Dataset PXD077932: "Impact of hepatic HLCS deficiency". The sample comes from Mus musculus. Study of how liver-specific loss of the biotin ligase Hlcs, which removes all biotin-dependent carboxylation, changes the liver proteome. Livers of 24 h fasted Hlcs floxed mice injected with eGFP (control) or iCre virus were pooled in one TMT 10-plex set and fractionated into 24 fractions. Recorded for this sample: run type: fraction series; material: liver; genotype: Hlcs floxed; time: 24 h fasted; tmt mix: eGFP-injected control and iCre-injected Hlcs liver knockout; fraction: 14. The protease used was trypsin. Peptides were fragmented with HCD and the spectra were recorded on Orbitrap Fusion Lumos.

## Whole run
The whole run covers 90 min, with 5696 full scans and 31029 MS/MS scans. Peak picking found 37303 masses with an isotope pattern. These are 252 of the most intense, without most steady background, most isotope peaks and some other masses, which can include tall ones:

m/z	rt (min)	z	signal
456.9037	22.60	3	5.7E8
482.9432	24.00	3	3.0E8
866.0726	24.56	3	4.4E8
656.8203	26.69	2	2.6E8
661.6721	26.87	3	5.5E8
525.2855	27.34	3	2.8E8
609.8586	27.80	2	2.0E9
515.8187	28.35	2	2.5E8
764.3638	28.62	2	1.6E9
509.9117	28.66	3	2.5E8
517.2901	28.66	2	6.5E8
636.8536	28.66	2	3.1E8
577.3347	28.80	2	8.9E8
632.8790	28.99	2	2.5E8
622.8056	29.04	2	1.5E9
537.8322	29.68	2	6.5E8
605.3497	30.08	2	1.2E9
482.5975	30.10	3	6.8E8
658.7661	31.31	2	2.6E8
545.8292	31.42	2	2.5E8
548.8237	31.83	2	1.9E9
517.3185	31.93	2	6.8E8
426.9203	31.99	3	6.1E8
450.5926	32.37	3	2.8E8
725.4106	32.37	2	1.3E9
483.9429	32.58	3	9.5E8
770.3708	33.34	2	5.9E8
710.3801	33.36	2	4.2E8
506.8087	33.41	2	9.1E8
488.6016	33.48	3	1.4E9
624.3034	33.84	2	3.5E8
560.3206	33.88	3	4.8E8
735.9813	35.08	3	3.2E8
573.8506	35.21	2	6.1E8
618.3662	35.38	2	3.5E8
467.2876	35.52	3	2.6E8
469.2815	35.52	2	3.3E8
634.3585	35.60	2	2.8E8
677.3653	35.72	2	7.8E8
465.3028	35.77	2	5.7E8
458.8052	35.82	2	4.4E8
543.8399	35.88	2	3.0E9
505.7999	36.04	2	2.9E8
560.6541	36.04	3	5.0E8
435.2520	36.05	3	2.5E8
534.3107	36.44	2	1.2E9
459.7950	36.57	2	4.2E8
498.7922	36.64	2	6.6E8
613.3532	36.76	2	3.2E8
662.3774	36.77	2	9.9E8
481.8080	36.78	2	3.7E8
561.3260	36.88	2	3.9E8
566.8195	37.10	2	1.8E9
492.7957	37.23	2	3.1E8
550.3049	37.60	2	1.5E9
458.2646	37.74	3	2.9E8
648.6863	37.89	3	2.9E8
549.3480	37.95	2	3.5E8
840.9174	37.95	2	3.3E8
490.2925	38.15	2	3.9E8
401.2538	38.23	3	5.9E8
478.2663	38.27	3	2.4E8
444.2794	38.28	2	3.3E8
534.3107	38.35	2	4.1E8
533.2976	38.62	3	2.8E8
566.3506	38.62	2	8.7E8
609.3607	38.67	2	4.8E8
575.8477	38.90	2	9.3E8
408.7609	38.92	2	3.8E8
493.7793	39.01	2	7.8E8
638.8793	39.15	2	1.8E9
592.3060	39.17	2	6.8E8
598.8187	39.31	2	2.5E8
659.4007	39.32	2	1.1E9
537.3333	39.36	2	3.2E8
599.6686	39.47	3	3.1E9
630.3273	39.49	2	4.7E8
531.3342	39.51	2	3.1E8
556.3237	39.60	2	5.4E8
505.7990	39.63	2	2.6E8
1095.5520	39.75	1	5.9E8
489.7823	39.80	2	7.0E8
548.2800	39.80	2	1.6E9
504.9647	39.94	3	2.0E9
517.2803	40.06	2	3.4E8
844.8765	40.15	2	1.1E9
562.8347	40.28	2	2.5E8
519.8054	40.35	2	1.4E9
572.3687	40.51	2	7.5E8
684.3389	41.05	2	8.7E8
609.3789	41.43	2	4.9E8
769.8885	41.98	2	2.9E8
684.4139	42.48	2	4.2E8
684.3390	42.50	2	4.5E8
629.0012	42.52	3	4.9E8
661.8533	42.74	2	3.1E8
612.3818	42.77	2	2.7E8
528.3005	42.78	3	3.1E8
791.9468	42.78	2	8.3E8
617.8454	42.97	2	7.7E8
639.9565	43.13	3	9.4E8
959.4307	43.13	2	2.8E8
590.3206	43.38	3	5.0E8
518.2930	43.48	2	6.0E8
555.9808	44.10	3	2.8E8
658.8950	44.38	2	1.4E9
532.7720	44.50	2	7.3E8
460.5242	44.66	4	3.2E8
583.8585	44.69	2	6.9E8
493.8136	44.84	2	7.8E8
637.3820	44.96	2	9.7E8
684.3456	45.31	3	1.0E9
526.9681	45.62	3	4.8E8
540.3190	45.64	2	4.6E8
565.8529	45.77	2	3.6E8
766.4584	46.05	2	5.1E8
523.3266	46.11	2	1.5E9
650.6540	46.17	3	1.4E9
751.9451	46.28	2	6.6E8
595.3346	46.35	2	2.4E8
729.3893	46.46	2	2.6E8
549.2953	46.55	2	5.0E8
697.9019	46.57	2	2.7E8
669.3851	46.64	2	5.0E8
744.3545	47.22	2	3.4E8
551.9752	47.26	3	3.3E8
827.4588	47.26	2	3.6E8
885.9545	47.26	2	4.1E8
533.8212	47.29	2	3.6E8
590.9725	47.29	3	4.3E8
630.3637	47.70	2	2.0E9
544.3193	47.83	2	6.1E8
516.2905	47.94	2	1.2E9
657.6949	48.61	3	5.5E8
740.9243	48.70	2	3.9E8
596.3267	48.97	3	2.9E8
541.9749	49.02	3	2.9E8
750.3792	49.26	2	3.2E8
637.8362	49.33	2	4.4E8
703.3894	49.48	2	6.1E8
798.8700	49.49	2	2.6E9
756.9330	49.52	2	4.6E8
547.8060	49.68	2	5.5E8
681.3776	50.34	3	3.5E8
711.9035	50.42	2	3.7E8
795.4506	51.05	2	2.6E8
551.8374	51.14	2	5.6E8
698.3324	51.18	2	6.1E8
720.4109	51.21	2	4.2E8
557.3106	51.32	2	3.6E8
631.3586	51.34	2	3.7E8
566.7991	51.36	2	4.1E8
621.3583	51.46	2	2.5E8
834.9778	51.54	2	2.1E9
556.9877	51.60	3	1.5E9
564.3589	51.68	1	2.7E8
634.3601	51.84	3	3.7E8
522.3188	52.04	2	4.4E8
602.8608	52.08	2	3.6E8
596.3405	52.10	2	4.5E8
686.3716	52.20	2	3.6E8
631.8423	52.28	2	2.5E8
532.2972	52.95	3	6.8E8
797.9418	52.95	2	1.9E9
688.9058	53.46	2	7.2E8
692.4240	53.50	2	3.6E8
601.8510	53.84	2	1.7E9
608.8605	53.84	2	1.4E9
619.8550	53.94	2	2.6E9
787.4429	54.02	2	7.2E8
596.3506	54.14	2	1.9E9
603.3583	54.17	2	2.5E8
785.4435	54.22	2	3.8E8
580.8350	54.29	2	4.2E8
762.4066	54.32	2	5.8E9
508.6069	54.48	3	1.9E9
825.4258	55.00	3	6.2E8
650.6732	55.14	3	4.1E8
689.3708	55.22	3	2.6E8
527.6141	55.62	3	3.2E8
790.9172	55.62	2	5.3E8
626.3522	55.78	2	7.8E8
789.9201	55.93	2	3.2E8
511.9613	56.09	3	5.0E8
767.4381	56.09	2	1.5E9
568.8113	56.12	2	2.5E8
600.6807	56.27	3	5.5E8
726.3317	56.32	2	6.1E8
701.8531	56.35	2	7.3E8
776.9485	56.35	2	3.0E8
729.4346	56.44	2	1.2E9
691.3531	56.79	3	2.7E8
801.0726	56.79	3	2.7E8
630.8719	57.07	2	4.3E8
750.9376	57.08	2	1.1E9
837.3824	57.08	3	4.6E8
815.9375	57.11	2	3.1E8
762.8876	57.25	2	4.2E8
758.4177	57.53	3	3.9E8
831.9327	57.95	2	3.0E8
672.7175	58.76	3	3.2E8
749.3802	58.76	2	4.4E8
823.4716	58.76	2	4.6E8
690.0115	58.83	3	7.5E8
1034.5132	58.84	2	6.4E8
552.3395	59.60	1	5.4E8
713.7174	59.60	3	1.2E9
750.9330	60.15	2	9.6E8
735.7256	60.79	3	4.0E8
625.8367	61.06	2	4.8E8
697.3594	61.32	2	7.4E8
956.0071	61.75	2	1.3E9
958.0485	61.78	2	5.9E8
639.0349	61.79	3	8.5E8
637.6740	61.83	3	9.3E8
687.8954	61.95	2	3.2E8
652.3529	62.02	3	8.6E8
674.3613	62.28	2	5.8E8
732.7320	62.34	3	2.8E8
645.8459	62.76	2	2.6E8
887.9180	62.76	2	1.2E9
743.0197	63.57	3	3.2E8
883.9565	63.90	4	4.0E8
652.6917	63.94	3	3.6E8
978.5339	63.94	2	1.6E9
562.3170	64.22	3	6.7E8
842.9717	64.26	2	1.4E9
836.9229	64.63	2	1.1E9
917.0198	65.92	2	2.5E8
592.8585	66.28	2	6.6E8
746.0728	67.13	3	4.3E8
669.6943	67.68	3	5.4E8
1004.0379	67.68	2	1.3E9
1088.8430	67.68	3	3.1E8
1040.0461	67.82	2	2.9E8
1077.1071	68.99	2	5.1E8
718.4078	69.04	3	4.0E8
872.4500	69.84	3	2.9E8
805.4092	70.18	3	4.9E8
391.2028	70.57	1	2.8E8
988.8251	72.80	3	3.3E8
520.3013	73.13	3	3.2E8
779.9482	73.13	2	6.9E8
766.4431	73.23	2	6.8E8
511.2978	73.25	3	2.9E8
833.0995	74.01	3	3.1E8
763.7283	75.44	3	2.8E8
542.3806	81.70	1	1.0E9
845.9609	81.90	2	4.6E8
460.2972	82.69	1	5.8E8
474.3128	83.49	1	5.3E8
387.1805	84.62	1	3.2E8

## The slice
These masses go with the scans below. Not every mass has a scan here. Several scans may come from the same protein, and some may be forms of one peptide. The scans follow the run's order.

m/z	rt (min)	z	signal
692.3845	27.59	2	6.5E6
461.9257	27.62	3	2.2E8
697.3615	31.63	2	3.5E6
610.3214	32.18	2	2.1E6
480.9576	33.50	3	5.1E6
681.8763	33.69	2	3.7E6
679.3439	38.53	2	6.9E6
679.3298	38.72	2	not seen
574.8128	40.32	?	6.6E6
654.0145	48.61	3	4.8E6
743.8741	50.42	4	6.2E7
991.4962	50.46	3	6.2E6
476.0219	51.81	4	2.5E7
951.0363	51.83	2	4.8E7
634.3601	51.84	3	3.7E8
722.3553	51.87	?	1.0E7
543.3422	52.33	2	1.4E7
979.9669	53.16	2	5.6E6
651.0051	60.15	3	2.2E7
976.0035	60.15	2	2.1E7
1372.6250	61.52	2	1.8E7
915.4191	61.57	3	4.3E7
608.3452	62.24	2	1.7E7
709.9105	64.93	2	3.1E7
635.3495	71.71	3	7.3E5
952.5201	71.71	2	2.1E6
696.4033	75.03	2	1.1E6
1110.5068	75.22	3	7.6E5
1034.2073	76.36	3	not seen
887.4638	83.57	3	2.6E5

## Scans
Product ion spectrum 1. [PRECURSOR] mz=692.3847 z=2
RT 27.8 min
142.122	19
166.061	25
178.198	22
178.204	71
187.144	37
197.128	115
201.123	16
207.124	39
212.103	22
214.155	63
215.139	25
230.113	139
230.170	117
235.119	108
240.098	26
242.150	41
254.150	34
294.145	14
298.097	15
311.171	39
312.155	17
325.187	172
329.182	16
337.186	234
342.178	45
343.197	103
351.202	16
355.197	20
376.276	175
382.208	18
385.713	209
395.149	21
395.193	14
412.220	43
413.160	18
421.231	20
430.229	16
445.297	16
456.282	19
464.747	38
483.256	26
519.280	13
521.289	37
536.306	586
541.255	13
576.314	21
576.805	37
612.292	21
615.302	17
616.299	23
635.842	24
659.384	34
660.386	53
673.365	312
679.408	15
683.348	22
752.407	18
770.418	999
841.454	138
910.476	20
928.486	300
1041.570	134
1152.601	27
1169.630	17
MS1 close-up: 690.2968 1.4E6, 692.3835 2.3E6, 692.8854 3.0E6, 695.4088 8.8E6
Fragment matches: [(376.276, "y1 +K[+229.1629]"), (536.306, "y2 +C[+57.0215]"), (673.365, "y3 +H"), (770.418, "y4 +P"), (841.454, "y5 +A"), (421.231, "y5++"), (928.486, "y6 +S"), (464.747, "y6++"), (1041.570, "y7 +L"), (521.289, "y7++"), (1169.630, "y8 +Q"), (635.842, "y9++ +T"), (215.139, "b2 +IT"), (343.197, "b3 +Q"), (456.282, "b4 +L"), (519.280, "y2-NH3"), (752.407, "y4-H2O"), (910.476, "y6-H2O"), (1152.601, "y8-NH3"), (576.314, "y8-H2O++"), (576.805, "y8-NH3++"), (197.128, "b2-H2O"), (325.187, "b3-H2O"), (187.144, "a2"), (201.123, "int LS"), (207.124, "int PH-CO"), (212.103, "int TQ-H2O"), (214.155, "int QL-CO"), (230.113, "int TQ"), (235.119, "int PH"), (242.150, "int QL"), (298.097, "int HC[+57.0215]"), (311.171, "int QLS-H2O"), (329.182, "int QLS"), (395.149, "int PHC[+57.0215]"), (430.229, "int TQLS"), (230.170, "tag ion")]
Rank 1: ITQLSAPHC[+57.0215]K[+229.1629]
Confidence: 99%

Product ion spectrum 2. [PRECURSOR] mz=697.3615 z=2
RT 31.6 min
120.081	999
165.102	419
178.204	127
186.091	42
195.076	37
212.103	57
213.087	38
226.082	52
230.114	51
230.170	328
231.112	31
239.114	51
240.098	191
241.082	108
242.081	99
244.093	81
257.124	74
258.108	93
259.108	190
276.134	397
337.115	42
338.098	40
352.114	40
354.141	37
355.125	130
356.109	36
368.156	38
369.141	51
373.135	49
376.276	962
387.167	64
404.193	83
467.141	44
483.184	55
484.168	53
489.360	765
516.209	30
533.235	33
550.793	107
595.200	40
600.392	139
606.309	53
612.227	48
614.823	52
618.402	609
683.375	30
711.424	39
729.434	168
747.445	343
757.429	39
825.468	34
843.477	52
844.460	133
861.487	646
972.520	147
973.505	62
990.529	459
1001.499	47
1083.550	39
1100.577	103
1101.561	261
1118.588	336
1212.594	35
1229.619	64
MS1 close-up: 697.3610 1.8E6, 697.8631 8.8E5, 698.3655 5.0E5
Fragment matches: [(376.276, "y1 +K[+229.1629]"), (489.360, "y2 +L"), (618.402, "y3 +E"), (747.445, "y4 +E"), (861.487, "y5 +N"), (990.529, "y6 +E"), (1118.588, "y7 +Q"), (276.134, "b2 +FQ"), (404.193, "b3 +Q"), (533.235, "b4 +E"), (600.392, "y3-H2O"), (729.434, "y4-H2O"), (843.477, "y5-H2O"), (844.460, "y5-NH3"), (972.520, "y6-H2O"), (973.505, "y6-NH3"), (1100.577, "y7-H2O"), (1101.561, "y7-NH3"), (550.793, "y7-H2O++"), (1229.619, "y8-NH3"), (614.823, "y8-H2O++"), (259.108, "b2-NH3"), (387.167, "b3-NH3"), (516.209, "b4-NH3"), (226.082, "int EN-H2O"), (230.114, "int QE-CO"), (240.098, "int QE-H2O"), (244.093, "int EN"), (257.124, "int QQ"), (258.108, "int QE"), (355.125, "int ENE-H2O"), (373.135, "int ENE"), (120.081, "imm. F"), (230.170, "tag ion")]
Rank 1: FQQENEELK[+229.1629]
Confidence: 99%

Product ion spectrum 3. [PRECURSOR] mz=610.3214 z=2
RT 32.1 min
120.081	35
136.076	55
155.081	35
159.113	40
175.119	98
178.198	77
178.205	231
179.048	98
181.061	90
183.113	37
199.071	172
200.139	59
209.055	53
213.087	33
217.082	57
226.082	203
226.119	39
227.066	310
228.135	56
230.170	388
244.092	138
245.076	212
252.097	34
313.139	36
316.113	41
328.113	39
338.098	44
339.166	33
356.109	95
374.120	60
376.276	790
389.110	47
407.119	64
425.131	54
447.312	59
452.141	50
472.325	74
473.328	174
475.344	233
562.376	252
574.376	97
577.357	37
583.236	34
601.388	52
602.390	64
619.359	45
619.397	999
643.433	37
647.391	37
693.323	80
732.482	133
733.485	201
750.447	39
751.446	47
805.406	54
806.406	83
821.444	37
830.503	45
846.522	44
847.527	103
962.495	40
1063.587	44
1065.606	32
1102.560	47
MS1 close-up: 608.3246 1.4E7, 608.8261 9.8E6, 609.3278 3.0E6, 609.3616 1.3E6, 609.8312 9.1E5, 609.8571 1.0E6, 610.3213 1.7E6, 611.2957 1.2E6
Fragment matches: [(376.276, "y1 +K[+229.1629]"), (475.344, "y2 +V"), (562.376, "y3 +S"), (619.397, "y4 +G"), (732.482, "y5 +L"), (846.522, "y6 +N"), (245.076, "b2 +ED"), (374.120, "b3 +E"), (601.388, "y4-H2O"), (227.066, "b2-H2O"), (356.109, "b3-H2O"), (583.236, "b5-H2O"), (217.082, "a2"), (200.139, "int NL-CO"), (226.082, "int EN-H2O"), (228.135, "int NL"), (244.092, "int EN"), (230.170, "tag ion")]
Rank 1: EDENLGSVK[+229.1629]
Confidence: 99%

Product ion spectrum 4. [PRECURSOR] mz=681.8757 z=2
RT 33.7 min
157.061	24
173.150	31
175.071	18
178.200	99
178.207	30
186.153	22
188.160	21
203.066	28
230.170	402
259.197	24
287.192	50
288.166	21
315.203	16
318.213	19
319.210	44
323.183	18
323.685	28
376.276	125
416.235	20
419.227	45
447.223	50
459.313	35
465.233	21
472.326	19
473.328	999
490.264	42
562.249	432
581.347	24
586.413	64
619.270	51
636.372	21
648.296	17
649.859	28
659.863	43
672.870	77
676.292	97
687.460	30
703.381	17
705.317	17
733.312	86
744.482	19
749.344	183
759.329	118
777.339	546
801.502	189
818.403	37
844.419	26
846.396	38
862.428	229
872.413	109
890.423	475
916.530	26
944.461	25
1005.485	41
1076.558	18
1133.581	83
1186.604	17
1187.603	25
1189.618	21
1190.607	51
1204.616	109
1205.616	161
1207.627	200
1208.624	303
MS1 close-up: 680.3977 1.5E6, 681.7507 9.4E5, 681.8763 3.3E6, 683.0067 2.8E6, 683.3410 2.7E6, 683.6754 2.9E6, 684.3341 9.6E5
Fragment matches: [(376.276, "y1 +K[+229.1629]"), (473.328, "y2 +P"), (586.413, "y3 +I"), (687.460, "y4 +T"), (744.482, "y5 +G"), (801.502, "y6 +G"), (916.530, "y7 +D"), (1076.558, "y8 +C[+57.0215]"), (287.192, "b1 +[+229.1629]-G"), (447.223, "b2 +C[+57.0215]"), (562.249, "b3 +D"), (619.270, "b4 +G"), (676.292, "b5 +G"), (777.339, "b6 +T"), (890.423, "b7 +I"), (759.329, "b6-H2O"), (872.413, "b7-H2O"), (259.197, "a1"), (419.227, "a2"), (648.296, "a5"), (749.344, "a6"), (862.428, "a7"), (672.870, "p-H2O++"), (230.170, "tag ion")]
Rank 1: [+229.1629]-GC[+57.0215]DGGTIPK[+229.1629]
Confidence: 99%

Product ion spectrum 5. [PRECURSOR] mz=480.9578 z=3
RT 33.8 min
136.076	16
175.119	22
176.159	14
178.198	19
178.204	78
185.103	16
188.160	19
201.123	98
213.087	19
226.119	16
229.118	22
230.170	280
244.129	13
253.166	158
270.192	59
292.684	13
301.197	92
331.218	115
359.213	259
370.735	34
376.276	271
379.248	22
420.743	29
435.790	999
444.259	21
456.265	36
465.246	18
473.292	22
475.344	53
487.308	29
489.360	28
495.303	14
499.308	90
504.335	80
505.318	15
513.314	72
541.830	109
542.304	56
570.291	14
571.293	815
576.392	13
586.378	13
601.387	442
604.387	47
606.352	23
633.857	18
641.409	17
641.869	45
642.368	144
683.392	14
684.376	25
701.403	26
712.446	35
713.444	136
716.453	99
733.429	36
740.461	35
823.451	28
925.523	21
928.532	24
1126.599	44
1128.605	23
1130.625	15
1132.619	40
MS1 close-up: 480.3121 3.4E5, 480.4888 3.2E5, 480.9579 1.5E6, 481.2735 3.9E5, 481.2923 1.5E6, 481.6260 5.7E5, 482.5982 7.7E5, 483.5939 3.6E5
Fragment matches: [(376.276, "y1 +K[+229.1629]"), (504.335, "y2 +Q"), (601.387, "y3 +P"), (301.197, "y3++"), (379.248, "y4++ +R"), (435.790, "y5++ +I"), (541.830, "y7++ +PD"), (359.213, "b1 +[+229.1629]-E"), (456.265, "b2 +P"), (571.293, "b3 +D"), (684.376, "b4 +I"), (420.743, "b5++ +R"), (487.308, "y2-NH3"), (292.684, "y3-NH3++"), (740.461, "y4-NH3"), (370.735, "y4-NH3++"), (823.451, "b5-NH3"), (331.218, "a1"), (201.123, "int DI-CO"), (213.087, "int PD"), (226.119, "int PQ"), (229.118, "int DI"), (270.192, "int IR"), (495.303, "int IRPQ"), (230.170, "tag ion")]
Rank 1: [+229.1629]-EPDIRPQK[+229.1629]
Confidence: 99%

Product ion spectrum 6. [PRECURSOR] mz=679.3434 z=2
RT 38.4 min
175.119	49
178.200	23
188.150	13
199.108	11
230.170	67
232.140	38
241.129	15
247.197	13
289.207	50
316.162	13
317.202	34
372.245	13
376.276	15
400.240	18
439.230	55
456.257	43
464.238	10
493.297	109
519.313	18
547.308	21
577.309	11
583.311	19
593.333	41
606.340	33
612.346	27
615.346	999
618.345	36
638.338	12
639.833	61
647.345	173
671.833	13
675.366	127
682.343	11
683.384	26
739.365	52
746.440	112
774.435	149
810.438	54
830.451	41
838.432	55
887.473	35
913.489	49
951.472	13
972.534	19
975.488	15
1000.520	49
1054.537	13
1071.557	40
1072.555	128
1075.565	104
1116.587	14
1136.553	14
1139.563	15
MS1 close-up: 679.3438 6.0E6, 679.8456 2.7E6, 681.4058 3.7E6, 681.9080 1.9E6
Fragment matches: [(175.119, "y1 +R"), (317.202, "b1 +[+229.1629]-S"), (464.238, "b2 +M[+15.9949]"), (682.343, "b4 +FA"), (739.365, "b5 +G"), (838.432, "b6 +V"), (456.257, "y4-CH4SO"), (612.346, "y6-CH4SO"), (683.384, "y7-CH4SO"), (830.451, "y8-CH4SO"), (400.240, "b2-CH4SO"), (547.308, "b3-CH4SO"), (618.345, "b4-CH4SO"), (675.366, "b5-CH4SO"), (774.435, "b6-CH4SO"), (972.534, "b8-CH4SO"), (289.207, "a1"), (583.311, "a3"), (810.438, "a6"), (647.345, "p-CH4SO++"), (230.170, "tag ion")]
Rank 1: [+229.1629]-SM[+15.9949]FAGVPTM[+15.9949]R
Confidence: 90%

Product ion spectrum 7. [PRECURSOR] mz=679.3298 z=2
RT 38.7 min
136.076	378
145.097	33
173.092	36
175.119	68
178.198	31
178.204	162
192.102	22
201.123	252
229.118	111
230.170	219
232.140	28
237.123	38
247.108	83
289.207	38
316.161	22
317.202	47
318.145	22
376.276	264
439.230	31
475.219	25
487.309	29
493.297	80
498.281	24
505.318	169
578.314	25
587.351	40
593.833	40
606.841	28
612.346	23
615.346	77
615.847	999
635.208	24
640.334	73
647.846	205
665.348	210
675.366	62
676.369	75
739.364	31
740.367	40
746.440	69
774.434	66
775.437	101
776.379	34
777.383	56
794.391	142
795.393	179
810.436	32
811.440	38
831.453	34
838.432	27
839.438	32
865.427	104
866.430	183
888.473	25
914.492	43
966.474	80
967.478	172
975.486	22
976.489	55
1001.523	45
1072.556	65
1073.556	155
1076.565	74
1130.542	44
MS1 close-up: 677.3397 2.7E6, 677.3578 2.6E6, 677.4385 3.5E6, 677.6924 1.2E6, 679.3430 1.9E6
Fragment matches: [(376.276, "y1 +K[+229.1629]"), (505.318, "y2 +E"), (665.348, "y3 +C[+57.0215]"), (794.391, "y4 +E"), (865.427, "y5 +A"), (966.474, "y6 +T"), (229.118, "b2 +DL"), (487.309, "y2-H2O"), (776.379, "y4-H2O"), (475.219, "b4-H2O"), (201.123, "a2"), (136.076, "imm. Y"), (230.170, "tag ion")]
Rank 1: DLYTAEC[+57.0215]EK[+229.1629]
Confidence: 99%

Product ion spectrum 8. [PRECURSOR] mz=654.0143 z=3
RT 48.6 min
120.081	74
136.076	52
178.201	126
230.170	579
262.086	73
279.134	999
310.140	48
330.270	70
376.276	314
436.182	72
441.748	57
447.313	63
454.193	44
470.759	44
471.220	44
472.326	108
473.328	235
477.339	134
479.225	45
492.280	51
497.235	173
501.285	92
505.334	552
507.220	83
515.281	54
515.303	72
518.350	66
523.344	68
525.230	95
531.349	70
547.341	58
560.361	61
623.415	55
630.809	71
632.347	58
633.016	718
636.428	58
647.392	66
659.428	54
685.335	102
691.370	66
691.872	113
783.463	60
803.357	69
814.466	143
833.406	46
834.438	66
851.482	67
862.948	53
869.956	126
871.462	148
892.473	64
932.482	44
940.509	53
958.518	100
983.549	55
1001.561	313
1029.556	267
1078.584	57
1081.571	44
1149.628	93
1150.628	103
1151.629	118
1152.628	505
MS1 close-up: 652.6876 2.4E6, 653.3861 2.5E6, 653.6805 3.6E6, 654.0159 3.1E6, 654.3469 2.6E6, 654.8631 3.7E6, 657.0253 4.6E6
Fragment matches: [(376.276, "y1 +K[+229.1629]"), (523.344, "y2 +F"), (636.428, "y3 +L"), (515.303, "b3 +[+229.1629]-AVD"), (505.334, "y2-H2O"), (632.347, "p-CH4SO+++"), (120.081, "imm. F"), (230.170, "tag ion")]
Rank 1: [+229.1629]-AVDSSSM[+15.9949]REDLFK[+229.1629] at M+1
Confidence: 35%

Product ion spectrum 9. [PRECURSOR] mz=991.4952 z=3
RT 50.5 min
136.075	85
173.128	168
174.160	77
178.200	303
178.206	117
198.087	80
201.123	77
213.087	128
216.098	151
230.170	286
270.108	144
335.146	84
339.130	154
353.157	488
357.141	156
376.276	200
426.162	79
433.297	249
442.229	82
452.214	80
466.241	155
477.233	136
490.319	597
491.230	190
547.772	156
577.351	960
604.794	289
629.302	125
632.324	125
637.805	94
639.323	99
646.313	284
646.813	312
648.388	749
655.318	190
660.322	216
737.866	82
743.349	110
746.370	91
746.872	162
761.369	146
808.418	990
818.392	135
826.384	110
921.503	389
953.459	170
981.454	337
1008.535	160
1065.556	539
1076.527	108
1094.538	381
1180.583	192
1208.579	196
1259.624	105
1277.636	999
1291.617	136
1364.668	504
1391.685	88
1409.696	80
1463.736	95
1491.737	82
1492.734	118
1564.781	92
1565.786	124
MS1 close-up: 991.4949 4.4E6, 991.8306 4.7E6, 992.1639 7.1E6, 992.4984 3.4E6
Fragment matches: [(376.276, "y1 +K[+229.1629]"), (433.297, "y2 +G"), (490.319, "y3 +G"), (577.351, "y4 +S"), (648.388, "y5 +A"), (808.418, "y6 +C[+57.0215]"), (921.503, "y7 +L"), (1008.535, "y8 +S"), (1065.556, "y9 +G"), (1180.583, "y10 +D"), (1277.636, "y11 +P"), (639.323, "y11++"), (1364.668, "y12 +S"), (1463.736, "y13 +V"), (1564.781, "y14 +T"), (216.098, "b2 +TN"), (353.157, "b3 +H"), (466.241, "b4 +I"), (660.322, "b6 +GH"), (761.369, "b7 +T"), (818.392, "b8 +G"), (981.454, "b9 +Y"), (491.230, "b9++"), (1094.538, "b10 +L"), (547.772, "b10++"), (1208.579, "b11 +N"), (604.794, "b11++"), (655.318, "b12++ +T"), (1259.624, "y11-H2O"), (198.087, "b2-H2O"), (335.146, "b3-H2O"), (1076.527, "b10-H2O"), (1291.617, "b12-H2O"), (646.313, "b12-H2O++"), (1491.737, "b14-H2O"), (746.370, "b14-H2O++"), (632.324, "a6"), (953.459, "a9"), (173.128, "int TV-CO"), (201.123, "int TV"), (213.087, "int PD"), (270.108, "int PDG"), (357.141, "int SPDG"), (136.075, "imm. Y"), (230.170, "tag ion"), (646.813, "b12-H2O++ 13C"), (746.872, "b14-H2O++ 13C"), (1492.734, "b14-H2O 13C"), (1565.786, "y14 13C")]
Rank 1: TNHIGHTGYLNTVTVSPDGSLC[+57.0215]ASGGK[+229.1629]
Confidence: 99%

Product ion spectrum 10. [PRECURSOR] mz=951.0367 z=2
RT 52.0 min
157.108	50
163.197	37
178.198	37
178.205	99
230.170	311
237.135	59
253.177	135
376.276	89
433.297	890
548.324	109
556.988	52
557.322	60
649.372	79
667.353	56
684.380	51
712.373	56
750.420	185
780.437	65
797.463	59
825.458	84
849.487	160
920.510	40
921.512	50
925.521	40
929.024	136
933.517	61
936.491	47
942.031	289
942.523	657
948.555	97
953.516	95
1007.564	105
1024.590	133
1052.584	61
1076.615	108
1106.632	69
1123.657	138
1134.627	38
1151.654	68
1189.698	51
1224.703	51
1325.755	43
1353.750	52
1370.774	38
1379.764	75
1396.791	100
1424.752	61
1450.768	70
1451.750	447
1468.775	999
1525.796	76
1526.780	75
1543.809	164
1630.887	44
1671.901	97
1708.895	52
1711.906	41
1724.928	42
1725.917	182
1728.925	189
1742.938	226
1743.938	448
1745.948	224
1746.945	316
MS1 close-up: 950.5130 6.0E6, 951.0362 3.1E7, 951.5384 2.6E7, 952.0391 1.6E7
Fragment matches: [(376.276, "y1 +K[+229.1629]"), (433.297, "y2 +G"), (548.324, "y3 +D"), (649.372, "y4 +T"), (750.420, "y5 +T"), (849.487, "y6 +V"), (948.555, "y7 +V"), (1076.615, "y8 +Q"), (1189.698, "y9 +I"), (712.373, "b7"), (825.458, "b8 +I"), (953.516, "b9 +Q"), (1052.584, "b10 +V"), (1151.654, "b11 +V"), (1353.750, "b13 +TT"), (1468.775, "b14 +D"), (1525.796, "b15 +G"), (1630.887, "y14-NH3"), (237.135, "b2-NH3"), (936.491, "b9-NH3"), (1134.627, "b11-NH3"), (1450.768, "b14-H2O"), (1451.750, "b14-NH3"), (684.380, "a7"), (797.463, "a8"), (925.521, "a9"), (1024.590, "a10"), (1123.657, "a11"), (1325.755, "a13"), (942.031, "p-H2O++"), (942.523, "p-NH3++"), (230.170, "tag ion")]
Rank 1: RPNSGSLIQVVTTDGK[+229.1629]
Confidence: 99%

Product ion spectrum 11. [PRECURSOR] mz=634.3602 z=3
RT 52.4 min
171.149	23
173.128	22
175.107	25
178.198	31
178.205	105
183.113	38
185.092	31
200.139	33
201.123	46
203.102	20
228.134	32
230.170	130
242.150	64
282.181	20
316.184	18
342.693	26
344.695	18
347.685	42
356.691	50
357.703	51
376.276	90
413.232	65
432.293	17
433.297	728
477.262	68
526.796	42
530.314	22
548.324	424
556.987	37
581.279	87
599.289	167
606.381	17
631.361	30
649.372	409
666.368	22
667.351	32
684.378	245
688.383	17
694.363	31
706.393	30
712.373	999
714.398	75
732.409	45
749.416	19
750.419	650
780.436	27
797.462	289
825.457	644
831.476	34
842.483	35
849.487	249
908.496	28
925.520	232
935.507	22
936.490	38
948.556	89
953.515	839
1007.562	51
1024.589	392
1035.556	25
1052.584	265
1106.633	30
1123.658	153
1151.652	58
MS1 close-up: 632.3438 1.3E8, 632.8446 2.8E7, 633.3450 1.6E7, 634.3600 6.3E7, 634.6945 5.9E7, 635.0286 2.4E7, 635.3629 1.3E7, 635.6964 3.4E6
The same neutral mass as scan 10, in a different charge state and at about the same time. Recurring here: that scan's b11, y1, y2, y3, y4, y5, y6 and y7.
Fragment matches: [(376.276, "y1 +K[+229.1629]"), (433.297, "y2 +G"), (548.324, "y3 +D"), (649.372, "y4 +T"), (750.419, "y5 +T"), (849.487, "y6 +V"), (948.556, "y7 +V"), (599.289, "b6"), (712.373, "b7 +L"), (356.691, "b7++"), (825.457, "b8 +I"), (413.232, "b8++"), (953.515, "b9 +Q"), (477.262, "b9++"), (1052.584, "b10 +V"), (526.796, "b10++"), (1151.652, "b11 +V"), (530.314, "y3-H2O"), (631.361, "y4-H2O"), (316.184, "y4-H2O++"), (732.409, "y5-H2O"), (831.476, "y6-H2O"), (581.279, "b6-H2O"), (694.363, "b7-H2O"), (347.685, "b7-H2O++"), (935.507, "b9-H2O"), (936.490, "b9-NH3"), (1035.556, "b10-NH3"), (684.378, "a7"), (797.462, "a8"), (925.520, "a9"), (1024.589, "a10"), (1123.658, "a11"), (173.128, "int SL-CO"), (175.107, "int TT-CO"), (183.113, "int SL-H2O"), (185.092, "int TT-H2O"), (200.139, "int QV-CO"), (201.123, "int SL"), (203.102, "int TT"), (228.134, "int QV"), (242.150, "int IQ"), (230.170, "tag ion")]
Rank 1: RPNSGSLIQVVTTDGK[+229.1629]
Confidence: 99%

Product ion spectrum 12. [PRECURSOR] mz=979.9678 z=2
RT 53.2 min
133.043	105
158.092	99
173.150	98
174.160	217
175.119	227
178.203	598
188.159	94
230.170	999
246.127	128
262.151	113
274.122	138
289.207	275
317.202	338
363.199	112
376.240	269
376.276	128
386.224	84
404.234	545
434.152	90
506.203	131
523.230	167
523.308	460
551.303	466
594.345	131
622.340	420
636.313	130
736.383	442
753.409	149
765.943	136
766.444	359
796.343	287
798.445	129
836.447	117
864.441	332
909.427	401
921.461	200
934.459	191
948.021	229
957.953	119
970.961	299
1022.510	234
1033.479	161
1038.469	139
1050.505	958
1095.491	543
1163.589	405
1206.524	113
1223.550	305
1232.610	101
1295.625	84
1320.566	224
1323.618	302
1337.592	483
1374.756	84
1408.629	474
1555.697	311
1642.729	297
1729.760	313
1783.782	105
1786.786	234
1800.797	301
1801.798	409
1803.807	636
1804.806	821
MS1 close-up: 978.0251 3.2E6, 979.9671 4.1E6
Fragment matches: [(175.119, "y1 +R"), (262.151, "y2 +S"), (363.199, "y3 +T"), (523.230, "y4 +C[+57.0215]"), (636.313, "y5 +L"), (796.343, "y6 +C[+57.0215]"), (909.427, "y7 +I"), (1038.469, "y8 +E"), (1095.491, "y9 +G"), (1223.550, "y10 +Q"), (1337.592, "y11 +N"), (1408.629, "y12 +A"), (1555.697, "y13 +F"), (1642.729, "y14 +S"), (317.202, "b1 +[+229.1629]-S"), (404.234, "b2 +S"), (551.303, "b3 +F"), (622.340, "b4 +A"), (736.383, "b5 +N"), (864.441, "b6 +Q"), (921.461, "b7 +G"), (1050.505, "b8 +E"), (1163.589, "b9 +I"), (1323.618, "b10 +C[+57.0215]"), (158.092, "y1-NH3"), (506.203, "y4-NH3"), (1206.524, "y10-NH3"), (1320.566, "y11-NH3"), (386.224, "b2-H2O"), (1033.479, "b8-NH3"), (289.207, "a1"), (376.240, "a2"), (523.308, "a3"), (594.345, "a4"), (836.447, "a6"), (1022.510, "a8"), (1295.625, "a10"), (970.961, "p-H2O++"), (246.127, "int IC[+57.0215]-CO"), (274.122, "int IC[+57.0215]"), (434.152, "int C[+57.0215]LC[+57.0215]"), (133.043, "imm. C(cam)"), (230.170, "tag ion")]
Rank 1: [+229.1629]-SSFANQGEIC[+57.0215]LC[+57.0215]TSR
Confidence: 99%

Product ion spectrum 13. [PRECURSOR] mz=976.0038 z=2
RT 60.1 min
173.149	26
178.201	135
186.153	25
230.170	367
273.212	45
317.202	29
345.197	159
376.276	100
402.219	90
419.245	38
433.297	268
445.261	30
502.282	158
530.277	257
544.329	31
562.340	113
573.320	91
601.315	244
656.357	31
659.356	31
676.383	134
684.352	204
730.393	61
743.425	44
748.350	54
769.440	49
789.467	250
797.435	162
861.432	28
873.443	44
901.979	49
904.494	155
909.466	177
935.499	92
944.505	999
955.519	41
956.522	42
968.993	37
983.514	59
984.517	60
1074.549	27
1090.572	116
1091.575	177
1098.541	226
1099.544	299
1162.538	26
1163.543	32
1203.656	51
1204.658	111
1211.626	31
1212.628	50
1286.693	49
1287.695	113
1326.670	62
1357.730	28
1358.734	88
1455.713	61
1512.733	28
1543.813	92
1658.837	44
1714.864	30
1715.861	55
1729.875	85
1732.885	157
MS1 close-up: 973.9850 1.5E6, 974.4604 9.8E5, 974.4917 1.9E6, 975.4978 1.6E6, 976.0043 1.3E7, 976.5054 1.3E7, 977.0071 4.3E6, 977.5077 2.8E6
Fragment matches: [(376.276, "y1 +K[+229.1629]"), (433.297, "y2 +G"), (562.340, "y3 +E"), (676.383, "y4 +N"), (789.467, "y5 +L"), (904.494, "y6 +D"), (1090.572, "y7 +W"), (1203.656, "y8 +L"), (345.197, "b1 +[+229.1629]-D"), (402.219, "b2 +G"), (530.277, "b3 +Q"), (601.315, "b4 +A"), (748.350, "b5 +M[+15.9949]"), (861.432, "b6 +L"), (1162.538, "b8 +WD"), (544.329, "y3-H2O"), (659.356, "y4-NH3"), (1286.693, "y9-CH4SO"), (1357.730, "y10-CH4SO"), (684.352, "b5-CH4SO"), (797.435, "b6-CH4SO"), (983.514, "b7-CH4SO"), (1098.541, "b8-CH4SO"), (1211.626, "b9-CH4SO"), (317.202, "a1"), (502.282, "a3"), (573.320, "a4"), (230.170, "tag ion"), (984.517, "b7-CH4SO 13C"), (1099.544, "b8-CH4SO 13C"), (1163.543, "b8 13C")]
Rank 1: [+229.1629]-DGQAM[+15.9949]LWDLNEGK[+229.1629]
Confidence: 99%

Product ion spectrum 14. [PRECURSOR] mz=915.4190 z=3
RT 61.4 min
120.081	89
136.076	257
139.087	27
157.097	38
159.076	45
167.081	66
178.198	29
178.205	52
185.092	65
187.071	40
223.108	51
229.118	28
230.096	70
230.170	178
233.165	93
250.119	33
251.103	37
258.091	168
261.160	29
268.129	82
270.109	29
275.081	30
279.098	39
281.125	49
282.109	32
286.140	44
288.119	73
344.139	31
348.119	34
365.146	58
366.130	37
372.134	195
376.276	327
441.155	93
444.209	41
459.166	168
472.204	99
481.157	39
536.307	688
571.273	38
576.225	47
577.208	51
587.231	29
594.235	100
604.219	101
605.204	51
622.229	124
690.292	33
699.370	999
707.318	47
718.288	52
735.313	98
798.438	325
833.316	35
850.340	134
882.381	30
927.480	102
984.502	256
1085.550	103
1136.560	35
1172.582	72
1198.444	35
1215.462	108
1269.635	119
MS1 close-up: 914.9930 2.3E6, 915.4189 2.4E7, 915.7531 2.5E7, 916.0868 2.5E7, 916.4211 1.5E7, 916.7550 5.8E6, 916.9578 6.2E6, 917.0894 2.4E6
Fragment matches: [(376.276, "y1 +K[+229.1629]"), (536.307, "y2 +C[+57.0215]"), (699.370, "y3 +Y"), (798.438, "y4 +V"), (927.480, "y5 +E"), (984.502, "y6 +G"), (1085.550, "y7 +T"), (1172.582, "y8 +S"), (1269.635, "y9 +P"), (261.160, "b2 +FL"), (882.381, "b7"), (233.165, "a2"), (157.097, "int PS-CO"), (159.076, "int TG"), (167.081, "int PS-H2O"), (185.092, "int PS"), (187.071, "int GE"), (223.108, "int SY-CO"), (229.118, "int ID"), (230.096, "int PC[+57.0215]-CO"), (251.103, "int SY"), (258.091, "int PC[+57.0215]"), (268.129, "int PST-H2O"), (270.109, "int TGE-H2O"), (275.081, "int C[+57.0215]N"), (279.098, "int YD"), (286.140, "int PST"), (288.119, "int TGE"), (348.119, "int DSY-H2O"), (365.146, "int NSY"), (366.130, "int DSY"), (372.134, "int PC[+57.0215]N"), (459.166, "int PC[+57.0215]NS"), (472.204, "int PSTGE"), (481.157, "int DSYD"), (571.273, "int PSTGEV"), (622.229, "int PC[+57.0215]NSY"), (735.313, "int PC[+57.0215]NSYI"), (120.081, "imm. F"), (136.076, "imm. Y"), (230.170, "tag ion")]
Rank 1: FLPC[+57.0215]NSYIDSYDPSTGEVYC[+57.0215]K[+229.1629]
Confidence: 99%

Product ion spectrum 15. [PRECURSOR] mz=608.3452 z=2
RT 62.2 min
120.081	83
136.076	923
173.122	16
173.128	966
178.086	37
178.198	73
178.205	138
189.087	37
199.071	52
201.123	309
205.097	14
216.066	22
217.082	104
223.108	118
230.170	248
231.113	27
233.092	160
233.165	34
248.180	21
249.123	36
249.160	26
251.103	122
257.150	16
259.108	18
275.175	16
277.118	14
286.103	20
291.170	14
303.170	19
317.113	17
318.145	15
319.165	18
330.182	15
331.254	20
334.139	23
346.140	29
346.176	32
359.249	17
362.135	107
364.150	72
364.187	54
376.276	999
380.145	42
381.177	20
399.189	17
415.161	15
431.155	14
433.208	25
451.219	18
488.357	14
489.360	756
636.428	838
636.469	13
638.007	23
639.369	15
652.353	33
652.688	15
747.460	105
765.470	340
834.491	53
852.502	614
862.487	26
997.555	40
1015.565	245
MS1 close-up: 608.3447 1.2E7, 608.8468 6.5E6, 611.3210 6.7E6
Fragment matches: [(376.276, "y1 +K[+229.1629]"), (489.360, "y2 +L"), (636.428, "y3 +F"), (765.470, "y4 +E"), (852.502, "y5 +S"), (1015.565, "y6 +Y"), (201.123, "b2 +SI"), (364.187, "b3 +Y"), (451.219, "b4 +S"), (359.249, "y1-NH3"), (747.460, "y4-H2O"), (834.491, "y5-H2O"), (997.555, "y6-H2O"), (346.176, "b3-H2O"), (433.208, "b4-H2O"), (173.128, "a2"), (189.087, "int SE-CO"), (199.071, "int SE-H2O"), (217.082, "int SE"), (223.108, "int YS-CO"), (233.092, "int YS-H2O"), (249.123, "int EF-CO"), (251.103, "int YS"), (259.108, "int EF-H2O"), (277.118, "int EF"), (346.140, "int SEF-H2O"), (362.135, "int YSE-H2O"), (364.150, "int SEF"), (380.145, "int YSE"), (120.081, "imm. F"), (136.076, "imm. Y"), (230.170, "tag ion")]
Rank 1: SIYSEFLK[+229.1629]
Confidence: 99%

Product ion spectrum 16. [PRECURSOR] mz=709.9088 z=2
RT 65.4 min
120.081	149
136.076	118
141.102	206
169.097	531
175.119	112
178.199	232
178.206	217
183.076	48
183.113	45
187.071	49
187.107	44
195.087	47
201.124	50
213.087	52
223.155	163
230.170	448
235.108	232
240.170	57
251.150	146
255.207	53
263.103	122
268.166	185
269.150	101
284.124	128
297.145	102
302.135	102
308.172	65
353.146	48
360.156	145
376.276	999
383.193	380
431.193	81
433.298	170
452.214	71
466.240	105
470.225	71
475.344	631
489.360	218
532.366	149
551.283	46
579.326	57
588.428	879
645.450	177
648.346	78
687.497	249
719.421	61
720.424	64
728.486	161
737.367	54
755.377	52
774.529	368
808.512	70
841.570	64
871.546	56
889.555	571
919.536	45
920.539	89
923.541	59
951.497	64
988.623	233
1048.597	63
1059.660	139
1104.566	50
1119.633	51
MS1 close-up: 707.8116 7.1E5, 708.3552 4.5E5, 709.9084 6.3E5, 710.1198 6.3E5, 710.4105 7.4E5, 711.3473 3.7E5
Fragment matches: [(376.276, "y1 +K[+229.1629]"), (475.344, "y2 +V"), (588.428, "y3 +L"), (687.497, "y4 +V"), (774.529, "y5 +S"), (889.555, "y6 +D"), (988.623, "y7 +V"), (1059.660, "y8 +A"), (263.103, "b2 +DF"), (360.156, "b3 +P"), (431.193, "b4 +A"), (871.546, "y6-H2O"), (235.108, "a2"), (141.102, "int PA-CO"), (169.097, "int PA"), (187.107, "int SV"), (268.166, "int PAV"), (284.124, "int VDS-H2O"), (302.135, "int VDS"), (383.193, "int PAVD"), (470.225, "int PAVDS"), (120.081, "imm. F"), (230.170, "tag ion")]
Rank 1: DFPAVDSVLVK[+229.1629]
Confidence: 99%

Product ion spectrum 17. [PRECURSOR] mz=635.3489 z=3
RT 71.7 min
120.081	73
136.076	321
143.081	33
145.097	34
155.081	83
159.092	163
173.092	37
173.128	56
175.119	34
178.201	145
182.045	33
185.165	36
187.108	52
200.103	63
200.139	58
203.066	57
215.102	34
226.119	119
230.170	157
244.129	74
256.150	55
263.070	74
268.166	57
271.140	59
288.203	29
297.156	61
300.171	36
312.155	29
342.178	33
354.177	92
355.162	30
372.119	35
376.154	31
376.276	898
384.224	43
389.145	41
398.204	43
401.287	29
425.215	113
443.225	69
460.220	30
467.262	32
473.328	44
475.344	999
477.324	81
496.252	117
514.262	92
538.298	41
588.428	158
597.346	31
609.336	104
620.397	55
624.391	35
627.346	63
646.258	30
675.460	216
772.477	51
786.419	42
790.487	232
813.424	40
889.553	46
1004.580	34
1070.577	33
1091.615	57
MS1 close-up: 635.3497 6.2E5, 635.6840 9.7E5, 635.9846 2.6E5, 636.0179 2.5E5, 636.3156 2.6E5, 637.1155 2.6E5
Fragment matches: [(376.276, "y1 +K[+229.1629]"), (475.344, "y2 +V"), (588.428, "y3 +L"), (675.460, "y4 +S"), (790.487, "y5 +D"), (889.553, "y6 +V"), (1004.580, "y7 +D"), (1091.615, "y8 +S"), (143.081, "b2 +AA"), (244.129, "b3 +T"), (443.225, "b6 +AGA"), (514.262, "b7 +A"), (627.346, "b8 +L"), (813.424, "b9 +W"), (772.477, "y5-H2O"), (226.119, "b3-H2O"), (297.156, "b4-H2O"), (354.177, "b5-H2O"), (425.215, "b6-H2O"), (496.252, "b7-H2O"), (609.336, "b8-H2O"), (145.097, "int AT-CO"), (155.081, "int AT-H2O"), (173.092, "int AT"), (187.108, "int DV-CO"), (200.103, "int AGA"), (203.066, "int SD"), (215.102, "int DV"), (271.140, "int AGAA"), (300.171, "int LW"), (389.145, "int WSD"), (159.092, "imm. W"), (230.170, "tag ion")]
Rank 1: AATAGAALWSDVDSLVK[+229.1629]
Confidence: 99%

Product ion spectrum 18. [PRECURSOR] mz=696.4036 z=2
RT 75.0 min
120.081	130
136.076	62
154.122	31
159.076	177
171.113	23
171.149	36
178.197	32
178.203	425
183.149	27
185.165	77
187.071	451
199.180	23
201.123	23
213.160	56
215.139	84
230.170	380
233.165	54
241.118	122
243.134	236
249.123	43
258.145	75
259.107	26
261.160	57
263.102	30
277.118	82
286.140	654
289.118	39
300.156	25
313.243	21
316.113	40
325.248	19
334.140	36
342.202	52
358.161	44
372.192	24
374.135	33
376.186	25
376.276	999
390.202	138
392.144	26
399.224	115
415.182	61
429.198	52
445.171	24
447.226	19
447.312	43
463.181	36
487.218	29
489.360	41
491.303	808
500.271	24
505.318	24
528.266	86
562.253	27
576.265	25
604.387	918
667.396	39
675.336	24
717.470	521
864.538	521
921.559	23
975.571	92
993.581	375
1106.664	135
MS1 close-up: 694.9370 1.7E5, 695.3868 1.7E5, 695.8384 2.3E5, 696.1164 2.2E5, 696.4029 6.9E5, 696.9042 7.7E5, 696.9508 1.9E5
Fragment matches: [(376.276, "y1 +K[+229.1629]"), (491.303, "y2 +D"), (604.387, "y3 +L"), (717.470, "y4 +L"), (864.538, "y5 +F"), (993.581, "y6 +E"), (1106.664, "y7 +I"), (187.071, "b2 +DA"), (286.140, "b3 +V"), (399.224, "b4 +I"), (528.266, "b5 +E"), (675.336, "b6 +F"), (975.571, "y6-H2O"), (159.076, "a2"), (258.145, "a3"), (500.271, "a5"), (171.113, "int AV"), (185.165, "int VI-CO"), (213.160, "int VI"), (215.139, "int IE-CO"), (233.165, "int FL-CO"), (243.134, "int IE"), (249.123, "int EF-CO"), (259.107, "int EF-H2O"), (261.160, "int FL"), (277.118, "int EF"), (342.202, "int VIE"), (372.192, "int IEF-H2O"), (390.202, "int IEF"), (120.081, "imm. F"), (230.170, "tag ion")]
Rank 1: DAVIEFLLDK[+229.1629]
Confidence: 99%

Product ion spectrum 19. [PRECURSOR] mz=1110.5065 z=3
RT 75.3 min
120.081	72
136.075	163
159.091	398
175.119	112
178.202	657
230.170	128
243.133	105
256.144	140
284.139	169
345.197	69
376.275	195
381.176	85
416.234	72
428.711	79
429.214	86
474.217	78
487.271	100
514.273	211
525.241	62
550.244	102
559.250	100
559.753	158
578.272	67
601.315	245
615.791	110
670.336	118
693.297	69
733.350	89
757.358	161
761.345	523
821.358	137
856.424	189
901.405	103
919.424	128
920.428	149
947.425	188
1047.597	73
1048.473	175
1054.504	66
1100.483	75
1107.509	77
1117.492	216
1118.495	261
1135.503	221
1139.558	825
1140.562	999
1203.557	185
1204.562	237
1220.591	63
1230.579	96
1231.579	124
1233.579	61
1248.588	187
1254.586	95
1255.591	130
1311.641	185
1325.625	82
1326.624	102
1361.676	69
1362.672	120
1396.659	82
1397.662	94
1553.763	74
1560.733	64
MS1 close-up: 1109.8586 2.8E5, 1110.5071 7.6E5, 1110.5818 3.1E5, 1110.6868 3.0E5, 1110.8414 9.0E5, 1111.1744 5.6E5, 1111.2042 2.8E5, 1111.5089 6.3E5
Fragment matches: [(175.119, "y1 +R"), (578.272, "y4 +QM[+15.9949]Q"), (693.297, "y5 +D"), (821.358, "y6 +Q"), (920.428, "y7 +V"), (1203.557, "y9 +PW"), (345.197, "b1 +[+229.1629]-D"), (416.234, "b2 +A"), (487.271, "b3 +A"), (601.315, "b4 +N"), (761.345, "b5 +C[+57.0215]"), (947.425, "b6 +W"), (1048.473, "b7 +T"), (1135.503, "b8 +S"), (1248.588, "b9 +L"), (1361.676, "b10 +L"), (514.273, "y4-CH4SO"), (757.358, "y6-CH4SO"), (856.424, "y7-CH4SO"), (1139.558, "y9-CH4SO"), (1254.586, "y10-CH4SO"), (1325.625, "y11-CH4SO"), (1396.659, "y12-CH4SO"), (1117.492, "b8-H2O"), (1230.579, "b9-H2O"), (1560.733, "b12-NH3"), (733.350, "a5"), (919.424, "a6"), (1107.509, "a8"), (1220.591, "a9"), (136.075, "imm. Y"), (159.091, "imm. W"), (230.170, "tag ion"), (1118.495, "b8-H2O 13C"), (1140.562, "y9-CH4SO 13C"), (1204.562, "y9 13C"), (1231.579, "b9-H2O 13C"), (1255.591, "y10-CH4SO 13C"), (1326.624, "y11-CH4SO 13C"), (1397.662, "y12-CH4SO 13C")]
Rank 1: [+229.1629]-DAANC[+57.0215]WTSLLESEYAADPWVQDQM[+15.9949]QR
Confidence: 99%

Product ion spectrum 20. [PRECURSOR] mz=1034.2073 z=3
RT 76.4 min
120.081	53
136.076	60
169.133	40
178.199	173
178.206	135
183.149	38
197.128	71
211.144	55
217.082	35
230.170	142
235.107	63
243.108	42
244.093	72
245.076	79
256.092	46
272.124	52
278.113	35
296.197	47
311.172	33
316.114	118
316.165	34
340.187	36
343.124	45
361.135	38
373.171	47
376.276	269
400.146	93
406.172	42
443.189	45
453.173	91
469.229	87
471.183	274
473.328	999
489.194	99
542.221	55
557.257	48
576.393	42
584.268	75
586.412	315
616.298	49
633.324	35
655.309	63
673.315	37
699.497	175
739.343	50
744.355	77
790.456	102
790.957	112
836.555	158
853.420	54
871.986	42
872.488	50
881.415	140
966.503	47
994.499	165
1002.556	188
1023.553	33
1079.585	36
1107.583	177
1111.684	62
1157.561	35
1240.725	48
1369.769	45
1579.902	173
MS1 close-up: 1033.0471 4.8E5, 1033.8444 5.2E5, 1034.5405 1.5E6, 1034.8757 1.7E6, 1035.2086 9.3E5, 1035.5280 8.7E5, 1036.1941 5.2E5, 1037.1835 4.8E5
Fragment matches: [(376.276, "y1 +K[+229.1629]"), (473.328, "y2 +P"), (586.412, "y3 +L"), (699.497, "y4 +L"), (836.555, "y5 +H"), (1111.684, "y7 +FQ"), (1240.725, "y8 +E"), (1369.769, "y9 +E"), (1579.902, "y11 +PL"), (790.456, "y11++"), (871.986, "y12++ +Y"), (1107.583, "y17++"), (361.135, "b4"), (489.194, "b6 +GA"), (673.315, "b8 +IA"), (343.124, "b4-H2O"), (400.146, "b5-H2O"), (471.183, "b6-H2O"), (584.268, "b7-H2O"), (655.309, "b8-H2O"), (183.149, "int PL-CO"), (211.144, "int PL"), (217.082, "int TD"), (235.107, "int AY"), (244.093, "int DGA"), (245.076, "int DE"), (272.124, "int GVD"), (316.114, "int DEA"), (340.187, "int PLE"), (373.171, "int TGVD"), (469.229, "int PLEE"), (616.298, "int PLEEF"), (744.355, "int PLEEFQ"), (120.081, "imm. F"), (136.076, "imm. Y"), (230.170, "tag ion"), (790.957, "y11++ 13C"), (872.488, "y12++ 13C")]
Rank 1: SGTDGAIALTGVDEAYPLEEFQHLLPK[+229.1629]
Confidence: 99%

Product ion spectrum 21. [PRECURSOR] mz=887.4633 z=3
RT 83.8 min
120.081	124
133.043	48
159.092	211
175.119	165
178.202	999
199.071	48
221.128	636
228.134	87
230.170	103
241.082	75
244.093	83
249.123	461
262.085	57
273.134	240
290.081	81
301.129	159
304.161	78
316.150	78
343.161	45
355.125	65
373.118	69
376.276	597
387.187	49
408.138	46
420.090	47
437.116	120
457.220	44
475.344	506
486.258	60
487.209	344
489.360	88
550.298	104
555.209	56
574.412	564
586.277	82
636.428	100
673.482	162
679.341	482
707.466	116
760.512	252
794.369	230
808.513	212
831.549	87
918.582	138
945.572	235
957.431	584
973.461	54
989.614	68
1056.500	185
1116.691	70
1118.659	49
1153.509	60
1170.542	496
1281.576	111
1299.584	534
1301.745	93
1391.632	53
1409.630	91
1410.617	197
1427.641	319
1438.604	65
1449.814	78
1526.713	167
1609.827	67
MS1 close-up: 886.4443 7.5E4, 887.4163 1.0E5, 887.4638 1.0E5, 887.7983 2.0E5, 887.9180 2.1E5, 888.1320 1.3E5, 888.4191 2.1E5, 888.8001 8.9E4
Fragment matches: [(376.276, "y1 +K[+229.1629]"), (475.344, "y2 +V"), (574.412, "y3 +V"), (673.482, "y4 +V"), (760.512, "y5 +S"), (831.549, "y6 +A"), (918.582, "y7 +S"), (989.614, "y8 +A"), (1118.659, "y9 +E"), (301.129, "b2 +NW"), (487.209, "b3 +W"), (586.277, "b4 +V"), (273.134, "a2"), (316.150, "int SID"), (343.161, "int VEN"), (387.187, "int ASID"), (159.092, "imm. W"), (230.170, "tag ion")]
Rank 1: NWWVASIDVVENEEASASVVVK[+229.1629]
Confidence: 99%

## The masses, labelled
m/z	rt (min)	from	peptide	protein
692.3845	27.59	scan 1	ITQLSAPHC[+57.0215]K[+229.1629]	Aldh8a1
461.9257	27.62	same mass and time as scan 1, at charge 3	ITQLSAPHC[+57.0215]K[+229.1629]	Aldh8a1
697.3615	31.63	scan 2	FQQENEELK[+229.1629]	Mtus1
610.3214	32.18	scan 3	EDENLGSVK[+229.1629]	Hectd3
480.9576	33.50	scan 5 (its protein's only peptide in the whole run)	[+229.1629]-EPDIRPQK[+229.1629]	Brox (rests on one peptide)
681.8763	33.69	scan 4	[+229.1629]-GC[+57.0215]DGGTIPK[+229.1629]	Rtf2
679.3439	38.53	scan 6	[+229.1629]-SM[+15.9949]FAGVPTM[+15.9949]R	Surf4
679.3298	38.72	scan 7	DLYTAEC[+57.0215]EK[+229.1629]	Mtus1
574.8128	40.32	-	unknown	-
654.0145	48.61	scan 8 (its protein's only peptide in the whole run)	[+229.1629]-AVDSSSM[+15.9949]REDLFK[+229.1629] at M+1 (only a guess)	Tcerg1, if the peptide is right (rests on one peptide)
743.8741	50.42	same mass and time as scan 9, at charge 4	TNHIGHTGYLNTVTVSPDGSLC[+57.0215]ASGGK[+229.1629]	Rack1
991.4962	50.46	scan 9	TNHIGHTGYLNTVTVSPDGSLC[+57.0215]ASGGK[+229.1629]	Rack1
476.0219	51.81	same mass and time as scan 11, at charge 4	RPNSGSLIQVVTTDGK[+229.1629]	Qdpr
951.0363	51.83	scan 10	RPNSGSLIQVVTTDGK[+229.1629]	Qdpr
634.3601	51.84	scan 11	RPNSGSLIQVVTTDGK[+229.1629]	Qdpr
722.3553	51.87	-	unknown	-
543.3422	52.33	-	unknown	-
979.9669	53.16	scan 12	[+229.1629]-SSFANQGEIC[+57.0215]LC[+57.0215]TSR	Aldh8a1
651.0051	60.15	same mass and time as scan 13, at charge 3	[+229.1629]-DGQAM[+15.9949]LWDLNEGK[+229.1629]	Rack1
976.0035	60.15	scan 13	[+229.1629]-DGQAM[+15.9949]LWDLNEGK[+229.1629]	Rack1
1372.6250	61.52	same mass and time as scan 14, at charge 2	FLPC[+57.0215]NSYIDSYDPSTGEVYC[+57.0215]K[+229.1629]	Aldh8a1
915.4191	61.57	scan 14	FLPC[+57.0215]NSYIDSYDPSTGEVYC[+57.0215]K[+229.1629]	Aldh8a1
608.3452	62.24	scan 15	SIYSEFLK[+229.1629]	Aldh8a1
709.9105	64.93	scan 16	DFPAVDSVLVK[+229.1629]	Hectd3
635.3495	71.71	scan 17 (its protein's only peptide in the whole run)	AATAGAALWSDVDSLVK[+229.1629]	Apol9b (rests on one peptide)
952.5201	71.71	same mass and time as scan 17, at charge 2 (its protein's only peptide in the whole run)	AATAGAALWSDVDSLVK[+229.1629]	Apol9b (rests on one peptide)
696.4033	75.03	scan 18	DAVIEFLLDK[+229.1629]	Rtf2
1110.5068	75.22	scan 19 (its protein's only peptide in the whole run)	[+229.1629]-DAANC[+57.0215]WTSLLESEYAADPWVQDQM[+15.9949]QR	Nudcd2 (rests on one peptide)
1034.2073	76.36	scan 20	SGTDGAIALTGVDEAYPLEEFQHLLPK[+229.1629]	Xpnpep3
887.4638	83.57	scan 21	NWWVASIDVVENEEASASVVVK[+229.1629]	Qdpr

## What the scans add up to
- Scans 1, 12, 14 and 15: 4 peptides of 2-aminomuconic semialdehyde dehydrogenase (Aldh8a1, Q8BH00). These scans cover residues 18-38, 239-248, 278-292 and 298-305 of its 487 residues.
- Scans 2 and 7: 2 peptides of Microtubule-associated tumor suppressor 1 homolog (Mtus1, Q5HZI1). These scans cover residues 949-957 and 1121-1129 of its 1210 residues.
- Scans 3 and 16: 2 peptides of E3 ubiquitin-protein ligase HECTD3 (Hectd3, Q3U487). These scans cover residues 233-241 and 637-647 of its 861 residues.
- Scans 4 and 18: 2 peptides of Replication termination factor 2 (Rtf2, Q99K95). These scans cover residues 2-10 and 60-69 of its 307 residues.
- Scans 9 and 13: 2 peptides of Small ribosomal subunit protein RACK1 (Rack1, P68040). These scans cover residues 186-225 of its 317 residues.
- Scans 10, 11 and 21: 2 peptides of Dihydropteridine reductase (Qdpr, Q8BVI4). These scans cover residues 31-52 and 218-233 of its 241 residues.